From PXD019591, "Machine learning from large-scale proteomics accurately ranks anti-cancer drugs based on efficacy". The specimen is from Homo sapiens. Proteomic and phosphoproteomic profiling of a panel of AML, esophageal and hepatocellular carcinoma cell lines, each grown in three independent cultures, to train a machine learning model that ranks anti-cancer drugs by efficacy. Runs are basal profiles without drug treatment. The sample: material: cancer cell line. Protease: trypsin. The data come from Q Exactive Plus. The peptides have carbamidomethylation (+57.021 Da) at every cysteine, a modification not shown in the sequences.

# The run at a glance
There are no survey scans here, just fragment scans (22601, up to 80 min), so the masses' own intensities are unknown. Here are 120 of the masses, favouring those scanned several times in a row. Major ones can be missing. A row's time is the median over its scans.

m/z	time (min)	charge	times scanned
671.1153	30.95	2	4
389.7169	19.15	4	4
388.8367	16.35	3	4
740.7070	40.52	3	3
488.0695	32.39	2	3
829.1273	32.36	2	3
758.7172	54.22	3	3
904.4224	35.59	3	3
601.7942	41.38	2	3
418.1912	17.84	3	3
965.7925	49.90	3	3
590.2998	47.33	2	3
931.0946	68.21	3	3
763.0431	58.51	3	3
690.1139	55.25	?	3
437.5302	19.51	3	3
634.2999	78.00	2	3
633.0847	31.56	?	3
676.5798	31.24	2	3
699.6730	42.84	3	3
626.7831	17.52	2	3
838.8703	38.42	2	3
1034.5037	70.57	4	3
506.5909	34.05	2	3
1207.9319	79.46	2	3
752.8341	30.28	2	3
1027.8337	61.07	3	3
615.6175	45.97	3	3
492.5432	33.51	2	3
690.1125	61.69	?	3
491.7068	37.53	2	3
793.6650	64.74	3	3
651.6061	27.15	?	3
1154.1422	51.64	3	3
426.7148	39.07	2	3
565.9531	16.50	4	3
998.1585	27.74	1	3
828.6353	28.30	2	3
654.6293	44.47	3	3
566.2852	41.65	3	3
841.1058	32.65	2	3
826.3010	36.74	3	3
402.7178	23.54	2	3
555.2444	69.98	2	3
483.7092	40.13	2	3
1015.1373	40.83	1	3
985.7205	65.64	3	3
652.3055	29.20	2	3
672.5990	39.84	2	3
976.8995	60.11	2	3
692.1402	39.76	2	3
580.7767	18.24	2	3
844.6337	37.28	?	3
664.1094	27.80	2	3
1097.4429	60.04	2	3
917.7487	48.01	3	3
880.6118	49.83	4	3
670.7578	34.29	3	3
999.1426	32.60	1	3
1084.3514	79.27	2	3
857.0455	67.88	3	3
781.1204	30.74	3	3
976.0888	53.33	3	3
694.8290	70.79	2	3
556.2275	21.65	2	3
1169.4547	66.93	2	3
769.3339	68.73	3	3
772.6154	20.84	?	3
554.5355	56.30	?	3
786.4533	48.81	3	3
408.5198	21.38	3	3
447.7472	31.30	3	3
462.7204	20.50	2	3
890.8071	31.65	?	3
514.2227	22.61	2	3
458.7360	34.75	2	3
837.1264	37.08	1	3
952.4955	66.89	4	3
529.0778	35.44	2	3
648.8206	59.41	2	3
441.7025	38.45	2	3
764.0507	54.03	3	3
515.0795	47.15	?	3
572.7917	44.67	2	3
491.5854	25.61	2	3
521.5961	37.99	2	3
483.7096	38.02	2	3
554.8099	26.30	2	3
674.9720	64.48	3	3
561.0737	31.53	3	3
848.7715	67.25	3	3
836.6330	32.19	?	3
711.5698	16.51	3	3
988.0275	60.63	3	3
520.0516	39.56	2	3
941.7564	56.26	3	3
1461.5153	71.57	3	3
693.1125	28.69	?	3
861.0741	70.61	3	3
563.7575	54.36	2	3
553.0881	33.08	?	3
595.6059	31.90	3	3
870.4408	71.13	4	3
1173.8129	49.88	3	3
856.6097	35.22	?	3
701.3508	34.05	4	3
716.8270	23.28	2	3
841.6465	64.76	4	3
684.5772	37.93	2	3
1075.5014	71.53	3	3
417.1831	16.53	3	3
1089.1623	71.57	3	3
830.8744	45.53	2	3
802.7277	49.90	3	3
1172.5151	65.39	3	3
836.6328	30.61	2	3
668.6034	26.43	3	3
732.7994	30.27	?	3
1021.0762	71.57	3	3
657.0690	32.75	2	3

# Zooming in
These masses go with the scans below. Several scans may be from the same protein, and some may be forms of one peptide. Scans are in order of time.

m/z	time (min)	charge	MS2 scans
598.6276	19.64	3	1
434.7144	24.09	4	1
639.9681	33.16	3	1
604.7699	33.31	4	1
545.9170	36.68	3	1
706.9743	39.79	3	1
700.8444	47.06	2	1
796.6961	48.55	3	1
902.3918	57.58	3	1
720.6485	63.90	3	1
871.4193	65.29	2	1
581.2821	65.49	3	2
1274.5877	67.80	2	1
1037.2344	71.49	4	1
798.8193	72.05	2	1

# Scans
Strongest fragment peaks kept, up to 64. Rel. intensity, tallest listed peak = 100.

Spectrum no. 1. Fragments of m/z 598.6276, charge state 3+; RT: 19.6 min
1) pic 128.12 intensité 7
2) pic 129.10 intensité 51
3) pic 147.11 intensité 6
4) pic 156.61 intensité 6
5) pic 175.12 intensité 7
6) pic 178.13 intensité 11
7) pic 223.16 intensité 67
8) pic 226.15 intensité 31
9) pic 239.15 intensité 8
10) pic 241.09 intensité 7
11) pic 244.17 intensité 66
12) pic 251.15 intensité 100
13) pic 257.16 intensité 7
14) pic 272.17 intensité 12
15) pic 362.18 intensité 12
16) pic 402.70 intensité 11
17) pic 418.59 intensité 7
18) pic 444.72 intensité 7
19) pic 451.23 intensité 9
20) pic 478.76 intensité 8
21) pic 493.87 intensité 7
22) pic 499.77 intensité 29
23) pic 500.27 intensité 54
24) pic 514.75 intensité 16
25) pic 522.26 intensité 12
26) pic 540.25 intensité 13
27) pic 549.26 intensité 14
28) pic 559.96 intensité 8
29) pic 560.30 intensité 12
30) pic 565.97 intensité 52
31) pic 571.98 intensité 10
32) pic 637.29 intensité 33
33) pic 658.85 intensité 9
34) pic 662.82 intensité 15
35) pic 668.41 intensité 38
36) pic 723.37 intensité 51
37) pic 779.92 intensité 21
Peptide: HLEAADKGHS[Phospho]PAQKPK (prob. 99%)
Identified fragments: 147.11 y1, 244.17 y2, 668.41 y6, 251.15 b2, 451.23 b4, 522.26 b5, 637.29 b6, 129.10 y1-H2O, 226.15 y2-H2O, 658.85 y13-H3PO4^2, 723.37 y14-H3PO4^2, 779.92 y15-H3PO4^2, 362.18 b3-H2O, 402.70 b8-H2O^2, 514.75 b10-H3PO4^2, 662.82 b13-H3PO4^2, 223.16 a2, 565.97 precursor-H3PO4^3, 257.16 internal QK

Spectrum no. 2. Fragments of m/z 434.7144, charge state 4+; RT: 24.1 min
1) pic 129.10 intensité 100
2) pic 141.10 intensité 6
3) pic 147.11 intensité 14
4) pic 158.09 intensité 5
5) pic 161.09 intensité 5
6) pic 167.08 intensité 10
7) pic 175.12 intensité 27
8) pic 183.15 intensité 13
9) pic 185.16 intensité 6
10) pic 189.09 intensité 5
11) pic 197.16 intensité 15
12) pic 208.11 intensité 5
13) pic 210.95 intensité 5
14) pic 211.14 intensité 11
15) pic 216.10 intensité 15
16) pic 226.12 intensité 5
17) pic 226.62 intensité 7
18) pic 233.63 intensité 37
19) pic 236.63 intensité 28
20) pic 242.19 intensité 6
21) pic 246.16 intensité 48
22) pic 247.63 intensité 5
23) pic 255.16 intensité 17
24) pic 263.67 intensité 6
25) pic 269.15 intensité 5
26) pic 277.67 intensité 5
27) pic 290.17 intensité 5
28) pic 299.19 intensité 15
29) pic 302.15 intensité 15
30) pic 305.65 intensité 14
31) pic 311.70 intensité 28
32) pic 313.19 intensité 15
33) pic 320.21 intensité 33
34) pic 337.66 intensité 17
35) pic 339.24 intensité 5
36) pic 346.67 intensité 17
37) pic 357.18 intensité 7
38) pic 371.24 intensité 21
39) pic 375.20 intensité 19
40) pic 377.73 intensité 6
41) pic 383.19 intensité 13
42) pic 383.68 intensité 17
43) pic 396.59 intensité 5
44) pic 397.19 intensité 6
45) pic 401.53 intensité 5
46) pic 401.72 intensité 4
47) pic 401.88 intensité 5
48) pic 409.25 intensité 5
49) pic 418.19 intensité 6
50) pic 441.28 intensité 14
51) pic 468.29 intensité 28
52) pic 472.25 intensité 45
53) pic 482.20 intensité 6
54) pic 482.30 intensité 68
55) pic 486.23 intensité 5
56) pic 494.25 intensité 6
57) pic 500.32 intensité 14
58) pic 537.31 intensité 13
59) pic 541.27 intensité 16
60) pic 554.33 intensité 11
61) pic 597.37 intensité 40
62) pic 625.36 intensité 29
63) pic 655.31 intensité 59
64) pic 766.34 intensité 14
Peptide: KKEPAITSQNS[Phospho]PEAR (prob. 95%)
Identified fragments: 175.12 y1, 246.16 y2, 375.20 y3, 472.25 y4, 236.63 y4^2, 129.10 b2^2, 554.33 b5, 277.67 b5^2, 158.09 y1-NH3, 357.18 y3-H2O, 541.27 y5-H3PO4, 655.31 y6-H3PO4, 486.23 y9-H3PO4^2, 537.31 b5-NH3, 269.15 b5-NH3^2

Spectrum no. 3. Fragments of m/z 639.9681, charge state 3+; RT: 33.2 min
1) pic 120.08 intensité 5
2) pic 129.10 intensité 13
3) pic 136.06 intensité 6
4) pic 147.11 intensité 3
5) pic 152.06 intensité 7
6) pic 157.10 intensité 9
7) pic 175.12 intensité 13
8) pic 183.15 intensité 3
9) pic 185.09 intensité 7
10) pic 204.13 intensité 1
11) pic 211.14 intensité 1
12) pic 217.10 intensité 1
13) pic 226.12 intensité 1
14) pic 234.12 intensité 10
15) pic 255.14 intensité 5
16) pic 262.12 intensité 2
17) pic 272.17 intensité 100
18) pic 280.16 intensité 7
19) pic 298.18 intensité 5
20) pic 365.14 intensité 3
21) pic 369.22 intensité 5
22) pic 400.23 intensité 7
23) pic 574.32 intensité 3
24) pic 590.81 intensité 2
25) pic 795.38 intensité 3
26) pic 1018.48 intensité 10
Peptide: SPLAMSHASGVKTS[Phospho]PDPR (prob. 65%); alternatively SPLAMSHASGVKT[Phospho]SPDPR (prob. 10%); alternatively SPLAMSHAS[Phospho]GVKTSPDPR (prob. 10%)
Same sequence; the site is what is uncertain.
Identified fragments (top candidate): 175.12 y1, 272.17 y2, 185.09 b2, 298.18 b3, 369.22 b4, 795.38 b8, 255.14 y2-NH3, 1018.48 y9-H2O, 280.16 b3-H2O, 157.10 a2, 183.15 internal PL-CO, 211.14 internal PL

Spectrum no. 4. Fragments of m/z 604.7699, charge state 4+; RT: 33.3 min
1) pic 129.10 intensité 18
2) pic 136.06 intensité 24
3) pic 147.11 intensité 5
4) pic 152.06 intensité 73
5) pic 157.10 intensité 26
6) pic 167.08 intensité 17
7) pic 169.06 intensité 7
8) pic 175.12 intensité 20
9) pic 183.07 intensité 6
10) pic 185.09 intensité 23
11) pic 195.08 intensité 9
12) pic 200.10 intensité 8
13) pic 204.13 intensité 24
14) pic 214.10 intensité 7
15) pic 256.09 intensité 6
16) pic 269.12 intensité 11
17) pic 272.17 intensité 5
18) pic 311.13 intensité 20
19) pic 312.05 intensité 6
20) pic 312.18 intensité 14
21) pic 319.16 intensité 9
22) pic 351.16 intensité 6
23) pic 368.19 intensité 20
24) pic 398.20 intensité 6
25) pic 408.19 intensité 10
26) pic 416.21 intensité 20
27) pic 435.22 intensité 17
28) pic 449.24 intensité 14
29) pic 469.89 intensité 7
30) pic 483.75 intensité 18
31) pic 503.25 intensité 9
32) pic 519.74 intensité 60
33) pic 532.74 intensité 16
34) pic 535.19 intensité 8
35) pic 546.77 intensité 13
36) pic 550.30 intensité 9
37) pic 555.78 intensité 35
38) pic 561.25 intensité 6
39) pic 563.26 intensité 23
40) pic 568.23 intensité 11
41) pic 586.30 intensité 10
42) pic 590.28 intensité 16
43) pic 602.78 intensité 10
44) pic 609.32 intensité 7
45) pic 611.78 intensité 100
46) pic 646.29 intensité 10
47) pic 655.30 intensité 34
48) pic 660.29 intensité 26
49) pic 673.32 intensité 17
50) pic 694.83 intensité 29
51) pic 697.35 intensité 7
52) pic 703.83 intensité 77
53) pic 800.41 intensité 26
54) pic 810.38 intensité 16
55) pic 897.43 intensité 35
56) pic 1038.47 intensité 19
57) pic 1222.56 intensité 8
Peptide: AQS[Phospho]VSLEGSAPSPSPMHSHHHR (prob. 90%); alternatively AQSVS[Phospho]LEGSAPSPSPMHSHHHR (prob. 5%)
Same sequence; the site is what is uncertain.
Identified fragments (top candidate): 175.12 y1, 312.18 y2, 449.24 y3, 586.30 y4, 673.32 y5, 810.38 y6, 1038.47 y8, 519.74 y8^2, 563.26 y9^2, 1222.56 y10, 611.78 y10^2, 408.19 y10^3, 655.30 y11^2, 703.83 y12^2, 200.10 b2, 602.78 y10-H2O^2, 646.29 y11-H2O^2, 694.83 y12-H2O^2, 183.07 b2-NH3, 269.12 b3-H3PO4, 368.19 b4-H3PO4, 535.19 b5-H2O, 697.35 b7-H3PO4, 157.10 internal PS-CO, 167.08 internal PS-H2O, 185.09 internal PS

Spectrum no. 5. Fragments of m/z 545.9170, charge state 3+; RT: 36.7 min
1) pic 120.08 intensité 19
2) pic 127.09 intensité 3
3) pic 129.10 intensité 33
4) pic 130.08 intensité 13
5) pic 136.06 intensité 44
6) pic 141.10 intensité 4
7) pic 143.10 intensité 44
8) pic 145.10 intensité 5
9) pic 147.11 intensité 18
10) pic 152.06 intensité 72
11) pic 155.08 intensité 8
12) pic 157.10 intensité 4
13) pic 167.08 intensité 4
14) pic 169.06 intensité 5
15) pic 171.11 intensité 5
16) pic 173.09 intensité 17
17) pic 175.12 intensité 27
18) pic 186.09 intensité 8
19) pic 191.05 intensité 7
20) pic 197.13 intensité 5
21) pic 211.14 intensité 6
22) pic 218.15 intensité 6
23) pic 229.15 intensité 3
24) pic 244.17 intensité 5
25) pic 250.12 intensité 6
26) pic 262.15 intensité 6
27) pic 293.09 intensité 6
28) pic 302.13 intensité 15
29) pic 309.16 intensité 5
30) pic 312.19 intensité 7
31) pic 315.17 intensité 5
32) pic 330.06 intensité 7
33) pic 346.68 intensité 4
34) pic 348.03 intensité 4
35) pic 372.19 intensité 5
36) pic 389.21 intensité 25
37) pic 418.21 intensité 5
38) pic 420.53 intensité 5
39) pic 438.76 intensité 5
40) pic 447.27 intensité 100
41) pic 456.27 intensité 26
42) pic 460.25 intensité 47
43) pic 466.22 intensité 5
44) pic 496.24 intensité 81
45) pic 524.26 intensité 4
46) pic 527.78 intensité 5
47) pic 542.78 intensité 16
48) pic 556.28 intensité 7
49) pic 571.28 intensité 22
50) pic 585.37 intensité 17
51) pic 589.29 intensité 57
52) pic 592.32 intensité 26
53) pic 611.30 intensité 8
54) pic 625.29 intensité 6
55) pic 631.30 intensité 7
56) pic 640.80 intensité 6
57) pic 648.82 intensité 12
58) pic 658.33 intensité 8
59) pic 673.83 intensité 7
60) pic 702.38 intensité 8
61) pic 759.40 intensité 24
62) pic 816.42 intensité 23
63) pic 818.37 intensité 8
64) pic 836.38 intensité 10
Peptide: AAVGQES[Phospho]PGGLEAGNAK (prob. 99%)
Identified fragments: 147.11 y1, 218.15 y2, 389.21 y4, 460.25 y5, 589.29 y6, 702.38 y7, 759.40 y8, 816.42 y9, 556.28 b6, 129.10 y1-H2O, 130.08 y1-NH3, 315.17 y3-NH3, 372.19 y4-NH3, 571.28 y6-H2O, 648.82 y14-H3PO4^2, 625.29 b7-H3PO4, 836.38 b10-H3PO4, 818.37 precursor^2

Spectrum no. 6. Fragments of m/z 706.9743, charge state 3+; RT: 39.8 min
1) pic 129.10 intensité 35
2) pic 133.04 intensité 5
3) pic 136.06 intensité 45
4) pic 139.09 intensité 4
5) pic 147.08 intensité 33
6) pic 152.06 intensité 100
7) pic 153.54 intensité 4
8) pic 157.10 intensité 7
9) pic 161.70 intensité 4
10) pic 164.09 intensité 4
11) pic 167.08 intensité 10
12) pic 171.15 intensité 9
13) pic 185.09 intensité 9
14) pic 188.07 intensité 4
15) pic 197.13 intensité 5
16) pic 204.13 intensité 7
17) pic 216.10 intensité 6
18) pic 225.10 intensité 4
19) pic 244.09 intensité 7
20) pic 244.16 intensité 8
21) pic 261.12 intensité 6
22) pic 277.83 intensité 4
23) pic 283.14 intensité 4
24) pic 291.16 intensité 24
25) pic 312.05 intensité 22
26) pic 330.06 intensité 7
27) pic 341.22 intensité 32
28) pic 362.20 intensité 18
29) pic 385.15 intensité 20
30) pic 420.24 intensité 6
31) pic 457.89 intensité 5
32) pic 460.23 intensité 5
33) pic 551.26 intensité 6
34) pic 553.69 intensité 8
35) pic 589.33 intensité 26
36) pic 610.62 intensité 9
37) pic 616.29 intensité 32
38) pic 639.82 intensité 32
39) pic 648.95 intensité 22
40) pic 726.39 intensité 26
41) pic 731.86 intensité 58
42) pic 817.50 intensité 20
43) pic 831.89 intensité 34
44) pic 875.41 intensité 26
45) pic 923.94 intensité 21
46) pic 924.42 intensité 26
Peptide: SSPSMS[Phospho]PSHGMNIHNLASGK (prob. 95%)
Identified fragments: 204.13 y2, 291.16 y3, 362.20 y4, 589.33 y6, 726.39 y7, 420.24 y8^2, 639.82 y12^2, 731.86 y14^2, 648.95 y18^3, 129.10 y1-H2O, 831.89 y16-H3PO4^2, 875.41 y17-H3PO4^2, 147.08 a2, 216.10 internal ASG

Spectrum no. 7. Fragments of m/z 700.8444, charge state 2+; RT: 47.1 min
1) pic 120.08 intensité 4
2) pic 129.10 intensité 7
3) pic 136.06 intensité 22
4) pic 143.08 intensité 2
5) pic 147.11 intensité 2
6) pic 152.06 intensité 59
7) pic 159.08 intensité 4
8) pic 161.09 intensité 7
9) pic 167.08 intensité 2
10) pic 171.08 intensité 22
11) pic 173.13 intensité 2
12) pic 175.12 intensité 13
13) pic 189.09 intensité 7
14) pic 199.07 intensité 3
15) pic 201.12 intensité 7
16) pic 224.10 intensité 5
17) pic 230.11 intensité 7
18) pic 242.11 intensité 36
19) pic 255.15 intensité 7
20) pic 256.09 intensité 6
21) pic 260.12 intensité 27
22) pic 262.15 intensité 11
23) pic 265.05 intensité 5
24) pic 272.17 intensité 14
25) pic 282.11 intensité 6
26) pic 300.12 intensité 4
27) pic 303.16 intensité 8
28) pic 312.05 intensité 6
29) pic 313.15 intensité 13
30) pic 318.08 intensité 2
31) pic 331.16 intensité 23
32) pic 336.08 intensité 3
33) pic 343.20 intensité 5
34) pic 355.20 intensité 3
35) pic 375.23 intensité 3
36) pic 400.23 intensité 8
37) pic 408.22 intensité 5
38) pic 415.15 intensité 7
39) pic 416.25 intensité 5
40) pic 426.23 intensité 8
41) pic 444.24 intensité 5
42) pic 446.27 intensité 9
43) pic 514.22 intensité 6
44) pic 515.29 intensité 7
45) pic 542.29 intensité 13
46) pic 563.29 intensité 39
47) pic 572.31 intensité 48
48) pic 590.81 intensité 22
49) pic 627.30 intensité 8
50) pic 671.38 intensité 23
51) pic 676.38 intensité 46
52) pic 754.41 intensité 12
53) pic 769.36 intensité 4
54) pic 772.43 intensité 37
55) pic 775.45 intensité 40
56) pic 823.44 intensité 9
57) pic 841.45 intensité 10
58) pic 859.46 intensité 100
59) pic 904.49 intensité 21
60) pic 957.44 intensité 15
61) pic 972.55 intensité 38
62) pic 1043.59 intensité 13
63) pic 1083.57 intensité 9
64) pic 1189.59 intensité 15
Peptide: TSAALSTVGS[Phospho]AISR (prob. 99%)
Identified fragments: 175.12 y1, 262.15 y2, 375.23 y3, 446.27 y4, 769.36 y7, 957.44 y9, 189.09 b2, 260.12 b3, 331.16 b4, 444.24 b5, 515.29 y5-H3PO4, 572.31 y6-H3PO4, 671.38 y7-H3PO4, 772.43 y8-H3PO4, 859.46 y9-H3PO4, 972.55 y10-H3PO4, 1043.59 y11-H3PO4, 171.08 b2-H2O, 242.11 b3-H2O, 313.15 b4-H2O, 426.23 b5-H2O, 161.09 a2, 303.16 a4, 416.25 a5, 143.08 internal AA, 159.08 internal SA, 173.13 internal LS-CO, 201.12 internal LS, 230.11 internal SAA, 343.20 internal SAAL

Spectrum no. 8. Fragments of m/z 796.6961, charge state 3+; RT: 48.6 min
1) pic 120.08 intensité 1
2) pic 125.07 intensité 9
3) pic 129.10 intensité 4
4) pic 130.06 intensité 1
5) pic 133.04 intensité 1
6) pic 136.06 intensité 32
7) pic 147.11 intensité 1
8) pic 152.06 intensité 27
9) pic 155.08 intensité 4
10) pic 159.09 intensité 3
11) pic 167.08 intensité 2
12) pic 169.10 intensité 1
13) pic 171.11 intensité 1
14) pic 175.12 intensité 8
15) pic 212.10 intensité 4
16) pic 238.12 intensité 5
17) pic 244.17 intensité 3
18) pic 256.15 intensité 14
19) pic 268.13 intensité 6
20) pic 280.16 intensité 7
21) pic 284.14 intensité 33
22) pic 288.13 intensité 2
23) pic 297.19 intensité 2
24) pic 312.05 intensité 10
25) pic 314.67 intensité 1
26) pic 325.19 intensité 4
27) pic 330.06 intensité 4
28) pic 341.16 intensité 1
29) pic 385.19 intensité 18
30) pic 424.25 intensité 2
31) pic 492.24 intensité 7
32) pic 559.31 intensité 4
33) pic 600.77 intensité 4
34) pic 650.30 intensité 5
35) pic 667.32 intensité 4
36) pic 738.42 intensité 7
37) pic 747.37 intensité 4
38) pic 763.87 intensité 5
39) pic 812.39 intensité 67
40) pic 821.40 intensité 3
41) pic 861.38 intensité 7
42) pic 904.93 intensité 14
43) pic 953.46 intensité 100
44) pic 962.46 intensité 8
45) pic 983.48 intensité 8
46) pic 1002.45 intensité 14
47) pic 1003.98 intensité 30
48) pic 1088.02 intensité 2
Peptide: none found

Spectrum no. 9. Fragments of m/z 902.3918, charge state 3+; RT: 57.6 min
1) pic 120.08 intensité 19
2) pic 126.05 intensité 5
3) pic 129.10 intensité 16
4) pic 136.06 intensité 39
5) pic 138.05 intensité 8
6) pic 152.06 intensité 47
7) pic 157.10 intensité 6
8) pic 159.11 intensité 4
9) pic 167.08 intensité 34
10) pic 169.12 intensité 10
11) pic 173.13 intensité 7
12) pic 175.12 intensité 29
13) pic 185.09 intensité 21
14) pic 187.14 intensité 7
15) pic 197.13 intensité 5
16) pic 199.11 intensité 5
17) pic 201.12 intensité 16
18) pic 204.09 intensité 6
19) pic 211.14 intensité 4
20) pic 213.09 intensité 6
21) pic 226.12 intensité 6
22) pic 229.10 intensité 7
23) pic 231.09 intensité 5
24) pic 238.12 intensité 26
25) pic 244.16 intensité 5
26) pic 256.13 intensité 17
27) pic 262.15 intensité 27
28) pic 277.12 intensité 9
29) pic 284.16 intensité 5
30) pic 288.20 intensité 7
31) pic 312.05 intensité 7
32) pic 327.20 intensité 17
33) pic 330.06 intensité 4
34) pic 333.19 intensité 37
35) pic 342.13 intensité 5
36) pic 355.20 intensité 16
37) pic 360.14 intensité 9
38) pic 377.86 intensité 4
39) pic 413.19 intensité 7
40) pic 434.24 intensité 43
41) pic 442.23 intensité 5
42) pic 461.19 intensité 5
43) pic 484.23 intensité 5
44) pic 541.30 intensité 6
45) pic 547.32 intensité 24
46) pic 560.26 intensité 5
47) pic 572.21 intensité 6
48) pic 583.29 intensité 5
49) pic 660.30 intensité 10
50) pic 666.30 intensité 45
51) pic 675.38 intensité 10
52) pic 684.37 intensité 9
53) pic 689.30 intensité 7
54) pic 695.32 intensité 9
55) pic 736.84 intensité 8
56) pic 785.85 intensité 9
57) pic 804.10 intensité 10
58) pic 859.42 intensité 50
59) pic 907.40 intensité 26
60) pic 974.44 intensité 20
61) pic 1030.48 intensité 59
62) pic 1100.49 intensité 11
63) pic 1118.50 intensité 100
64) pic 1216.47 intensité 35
Peptide: VTTEEFEAPMPSAVSGDDS[Phospho]QLTASR (prob. 99%)
Identified fragments: 175.12 y1, 262.15 y2, 333.19 y3, 434.24 y4, 547.32 y5, 675.38 y6, 1216.47 y11, 785.85 y15^2, 201.12 b2, 560.26 b5, 907.40 b8, 859.42 y8-H3PO4, 974.44 y9-H3PO4, 1118.50 y11-H3PO4, 736.84 y15-H3PO4^2, 284.16 b3-H2O, 173.13 a2, 157.10 internal PS-CO, 167.08 internal PS-H2O, 185.09 internal PS, 213.09 internal TE-H2O, 229.10 internal PM, 231.09 internal TE, 238.12 internal PSA-H2O, 256.13 internal PSA, 277.12 internal EF, 342.13 internal TEE-H2O, 355.20 internal PSAV, 360.14 internal TEE, 442.23 internal PSAVS, 461.19 internal TTEE, 583.29 internal PMPSAV, 120.08 Imm-F

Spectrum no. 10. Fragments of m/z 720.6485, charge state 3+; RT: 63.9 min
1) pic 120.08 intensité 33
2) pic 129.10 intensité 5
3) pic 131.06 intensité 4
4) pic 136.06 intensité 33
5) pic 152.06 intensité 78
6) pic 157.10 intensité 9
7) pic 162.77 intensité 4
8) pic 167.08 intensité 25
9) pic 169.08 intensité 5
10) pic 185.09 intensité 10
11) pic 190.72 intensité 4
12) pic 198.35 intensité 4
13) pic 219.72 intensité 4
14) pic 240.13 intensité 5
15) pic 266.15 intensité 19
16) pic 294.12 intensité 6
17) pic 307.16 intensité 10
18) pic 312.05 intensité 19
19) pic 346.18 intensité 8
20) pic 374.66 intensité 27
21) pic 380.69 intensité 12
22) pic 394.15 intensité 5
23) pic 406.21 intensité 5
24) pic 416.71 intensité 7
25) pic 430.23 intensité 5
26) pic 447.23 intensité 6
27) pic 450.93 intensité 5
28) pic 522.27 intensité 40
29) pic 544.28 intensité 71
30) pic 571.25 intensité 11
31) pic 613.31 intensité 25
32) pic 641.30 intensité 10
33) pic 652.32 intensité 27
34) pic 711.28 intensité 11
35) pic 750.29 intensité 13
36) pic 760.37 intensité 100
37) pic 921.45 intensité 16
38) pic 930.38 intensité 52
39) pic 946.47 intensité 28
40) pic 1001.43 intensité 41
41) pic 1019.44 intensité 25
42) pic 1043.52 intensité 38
Peptide: [Gln->pyro-Glu]-QAPFRS[Phospho]PTAPSVFS[Phospho]PTGNR (prob. 99%)
Identified fragments: 346.18 y3, 447.23 y4, 544.28 y5, 711.28 y6, 571.25 y10^2, 750.29 b6, 1019.44 b9, 613.31 y6-H3PO4, 307.16 y6-H3PO4^2, 760.37 y7-H3PO4, 380.69 y7-H3PO4^2, 430.23 y8-H3PO4^2, 946.47 y9-H3PO4, 1043.52 y10-H3PO4, 522.27 y10-H3PO4^2, 652.32 b6-H3PO4, 930.38 b8-H2O, 921.45 b9-H3PO4, 1001.43 b9-H2O, 157.10 internal PS-CO, 167.08 internal PS-H2O, 185.09 internal PS, 120.08 Imm-F

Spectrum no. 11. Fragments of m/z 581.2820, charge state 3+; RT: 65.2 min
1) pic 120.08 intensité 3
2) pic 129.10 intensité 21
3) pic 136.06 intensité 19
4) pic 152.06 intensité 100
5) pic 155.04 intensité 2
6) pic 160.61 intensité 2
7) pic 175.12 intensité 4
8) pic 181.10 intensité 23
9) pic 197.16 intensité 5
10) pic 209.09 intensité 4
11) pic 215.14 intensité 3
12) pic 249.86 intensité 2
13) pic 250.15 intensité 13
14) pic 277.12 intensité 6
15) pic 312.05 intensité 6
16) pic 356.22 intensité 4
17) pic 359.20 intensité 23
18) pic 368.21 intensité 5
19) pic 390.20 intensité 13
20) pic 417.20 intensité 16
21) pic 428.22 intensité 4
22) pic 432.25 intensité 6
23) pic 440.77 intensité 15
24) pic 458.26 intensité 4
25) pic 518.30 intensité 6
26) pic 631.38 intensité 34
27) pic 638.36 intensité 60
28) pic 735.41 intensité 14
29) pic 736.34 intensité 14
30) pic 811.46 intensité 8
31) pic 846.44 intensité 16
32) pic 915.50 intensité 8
Peptide: KFELLPT[Phospho]PPLS[Phospho]PSR (prob. 99%)
Identified fragments: 175.12 y1, 359.20 y3, 736.34 y6, 417.20 y7^2, 518.30 b4, 631.38 b5, 428.22 y4-H3PO4, 638.36 y6-H3PO4, 735.41 y7-H3PO4, 368.21 y7-H3PO4^2, 811.46 b7-H3PO4, 277.12 internal FE, 356.22 internal ELL, 390.20 internal FEL, 120.08 Imm-F

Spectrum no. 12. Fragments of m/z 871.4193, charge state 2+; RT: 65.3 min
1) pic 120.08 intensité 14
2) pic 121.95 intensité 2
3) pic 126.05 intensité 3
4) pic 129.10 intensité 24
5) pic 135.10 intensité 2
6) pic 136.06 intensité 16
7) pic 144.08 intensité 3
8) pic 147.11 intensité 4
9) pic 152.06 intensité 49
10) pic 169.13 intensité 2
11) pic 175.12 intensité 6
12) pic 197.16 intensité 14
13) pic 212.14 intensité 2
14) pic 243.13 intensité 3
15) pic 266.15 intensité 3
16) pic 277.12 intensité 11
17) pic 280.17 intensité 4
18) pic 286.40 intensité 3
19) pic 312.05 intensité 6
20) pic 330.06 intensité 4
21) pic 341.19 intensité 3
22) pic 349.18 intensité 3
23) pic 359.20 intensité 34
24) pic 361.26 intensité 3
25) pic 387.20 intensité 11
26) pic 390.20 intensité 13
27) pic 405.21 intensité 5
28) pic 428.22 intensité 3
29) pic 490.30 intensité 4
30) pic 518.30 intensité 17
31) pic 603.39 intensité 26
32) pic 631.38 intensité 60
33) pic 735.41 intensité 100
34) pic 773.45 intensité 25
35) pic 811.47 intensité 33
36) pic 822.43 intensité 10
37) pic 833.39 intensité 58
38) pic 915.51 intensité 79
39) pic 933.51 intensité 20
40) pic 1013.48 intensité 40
The same neutral mass as scan 11, in a different charge state and at about the same time. The peaks in common include scan 11's b4, b5, y1 and y3.
Peptide: KFELLPT[Phospho]PPLS[Phospho]PSR (prob. 98%)
Identified fragments: 175.12 y1, 359.20 y3, 833.39 y7, 405.21 b3, 518.30 b4, 631.38 b5, 341.19 y3-H2O, 428.22 y4-H3PO4, 735.41 y7-H3PO4, 1013.48 y9-H3PO4, 387.20 b3-H2O, 811.47 b7-H3PO4, 490.30 a4, 603.39 a5, 822.43 precursor-H3PO4^2, 243.13 internal EL, 277.12 internal FE, 390.20 internal FEL, 120.08 Imm-F

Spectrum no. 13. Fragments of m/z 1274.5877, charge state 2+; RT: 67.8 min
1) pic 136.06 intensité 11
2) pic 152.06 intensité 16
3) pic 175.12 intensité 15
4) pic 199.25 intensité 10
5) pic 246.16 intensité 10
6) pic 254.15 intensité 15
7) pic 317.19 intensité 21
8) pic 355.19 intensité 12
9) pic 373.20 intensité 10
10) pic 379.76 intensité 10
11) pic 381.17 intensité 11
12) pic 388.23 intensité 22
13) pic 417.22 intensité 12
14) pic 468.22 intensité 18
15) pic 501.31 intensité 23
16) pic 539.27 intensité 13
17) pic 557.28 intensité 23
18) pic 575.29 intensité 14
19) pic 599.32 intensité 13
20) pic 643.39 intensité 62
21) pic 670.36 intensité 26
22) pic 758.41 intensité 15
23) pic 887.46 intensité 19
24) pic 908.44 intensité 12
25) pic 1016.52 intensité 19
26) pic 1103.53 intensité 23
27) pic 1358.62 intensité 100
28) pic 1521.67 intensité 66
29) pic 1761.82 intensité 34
Peptide: LSAITMALQYGS[Phospho]ESEEDAALAAAR (prob. 95%)
Identified fragments: 175.12 y1, 246.16 y2, 317.19 y3, 388.23 y4, 501.31 y5, 643.39 y7, 758.41 y8, 887.46 y9, 1103.53 y11, 1358.62 y14-H3PO4, 1521.67 y15-H3PO4, 254.15 b3-H2O, 599.32 b6-H2O, 670.36 b7-H2O, 417.22 internal AITM

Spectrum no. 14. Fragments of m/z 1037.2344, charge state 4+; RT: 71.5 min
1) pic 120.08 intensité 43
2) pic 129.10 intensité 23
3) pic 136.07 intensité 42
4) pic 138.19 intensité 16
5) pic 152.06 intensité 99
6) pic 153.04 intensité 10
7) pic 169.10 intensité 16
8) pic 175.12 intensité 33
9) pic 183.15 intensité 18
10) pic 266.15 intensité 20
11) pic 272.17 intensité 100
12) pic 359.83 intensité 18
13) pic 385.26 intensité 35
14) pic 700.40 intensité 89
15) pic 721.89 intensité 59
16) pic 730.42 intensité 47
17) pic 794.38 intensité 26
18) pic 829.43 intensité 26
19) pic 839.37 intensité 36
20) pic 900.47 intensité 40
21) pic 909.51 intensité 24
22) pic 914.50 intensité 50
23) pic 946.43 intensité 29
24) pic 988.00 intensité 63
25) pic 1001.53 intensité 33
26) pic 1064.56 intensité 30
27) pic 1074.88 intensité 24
Peptide: SSFNPDAQVFVPIGSQDSSLSNS[Phospho]PSPSFGQSPSPTFIPR (prob. 15%); alternatively SSFNPDAQVFVPIGSQDSSLSNSPS[Phospho]PSFGQSPSPTFIPR (prob. 10%); alternatively SS[Phospho]FNPDAQVFVPIGSQDSSLSNSPSPSFGQSPSPTFIPR (prob. 5%); alternatively SSFNPDAQVFVPIGSQDSSLSNSPSPSFGQS[Phospho]PSPTFIPR (prob. 5%)
Same sequence; the site is what is uncertain.
Identified fragments (top candidate): 175.12 y1, 272.17 y2, 385.26 y3, 730.42 y6, 914.50 y8, 1001.53 y9, 946.43 b9, 794.38 y15-NH3^2, 120.08 Imm-F

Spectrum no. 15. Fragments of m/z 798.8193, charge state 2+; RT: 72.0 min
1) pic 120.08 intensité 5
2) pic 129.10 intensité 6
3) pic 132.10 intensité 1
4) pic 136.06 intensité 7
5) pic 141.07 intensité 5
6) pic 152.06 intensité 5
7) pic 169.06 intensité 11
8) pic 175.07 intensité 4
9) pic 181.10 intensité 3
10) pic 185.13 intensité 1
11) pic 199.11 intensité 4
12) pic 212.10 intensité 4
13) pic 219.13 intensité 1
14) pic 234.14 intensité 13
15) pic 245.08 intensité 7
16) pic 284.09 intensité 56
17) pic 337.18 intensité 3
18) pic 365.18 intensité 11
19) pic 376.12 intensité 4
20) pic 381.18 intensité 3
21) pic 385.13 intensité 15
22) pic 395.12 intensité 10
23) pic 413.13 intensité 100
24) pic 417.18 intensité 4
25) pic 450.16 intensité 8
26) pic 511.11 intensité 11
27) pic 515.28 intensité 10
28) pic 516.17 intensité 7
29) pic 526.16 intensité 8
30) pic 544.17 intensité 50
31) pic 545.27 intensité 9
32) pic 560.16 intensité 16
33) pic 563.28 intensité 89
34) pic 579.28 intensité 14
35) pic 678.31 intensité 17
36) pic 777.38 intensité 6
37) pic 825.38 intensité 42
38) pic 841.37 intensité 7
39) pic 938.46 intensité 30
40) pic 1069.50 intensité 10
Peptide: NYS[Phospho]PTEM[Oxidation]VCISSL (prob. 20%); alternatively NYSPT[Phospho]EM[Oxidation]VCISSL (prob. 5%); alternatively NY[Phospho]SPTEM[Oxidation]VCISSL (prob. 5%)
Same sequence; the site is what is uncertain.
Identified fragments (top candidate): 132.10 y1, 219.13 y2, 579.28 y5, 825.38 y7

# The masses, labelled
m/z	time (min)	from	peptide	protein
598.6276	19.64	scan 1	HLEAADKGHS[Phospho]PAQKPK	ZNF638
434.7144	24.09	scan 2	KKEPAITSQNS[Phospho]PEAR	TCEA1
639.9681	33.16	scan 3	SPLAMSHASGVKTS[Phospho]PDPR (site uncertain)	KNOP1
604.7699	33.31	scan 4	AQS[Phospho]VSLEGSAPSPSPMHSHHHR (site uncertain)	RASGRP2
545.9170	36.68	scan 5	AAVGQES[Phospho]PGGLEAGNAK	PDS5A
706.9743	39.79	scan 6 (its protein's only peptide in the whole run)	SSPSMS[Phospho]PSHGMNIHNLASGK	RANBP9 (rests on one peptide)
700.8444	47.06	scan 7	TSAALSTVGS[Phospho]AISR	TPD52L2
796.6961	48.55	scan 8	unknown	-
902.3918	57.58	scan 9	VTTEEFEAPMPSAVSGDDS[Phospho]QLTASR	BOD1L1
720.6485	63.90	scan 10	[Gln->pyro-Glu]-QAPFRS[Phospho]PTAPSVFS[Phospho]PTGNR	NELFA
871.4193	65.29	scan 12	KFELLPT[Phospho]PPLS[Phospho]PSR	MYC (or a close relative)
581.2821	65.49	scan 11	KFELLPT[Phospho]PPLS[Phospho]PSR	MYC (or a close relative)
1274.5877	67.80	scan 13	LSAITMALQYGS[Phospho]ESEEDAALAAAR	PBRM1
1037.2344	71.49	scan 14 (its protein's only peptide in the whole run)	SSFNPDAQVFVPIGSQDSSLSNS[Phospho]PSPSFGQSPSPTFIPR (only a guess)	TOB2, if the peptide is right (rests on one peptide)
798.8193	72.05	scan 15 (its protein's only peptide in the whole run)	NYS[Phospho]PTEM[Oxidation]VCISSL (only a guess)	SELPLG, if the peptide is right (rests on one peptide)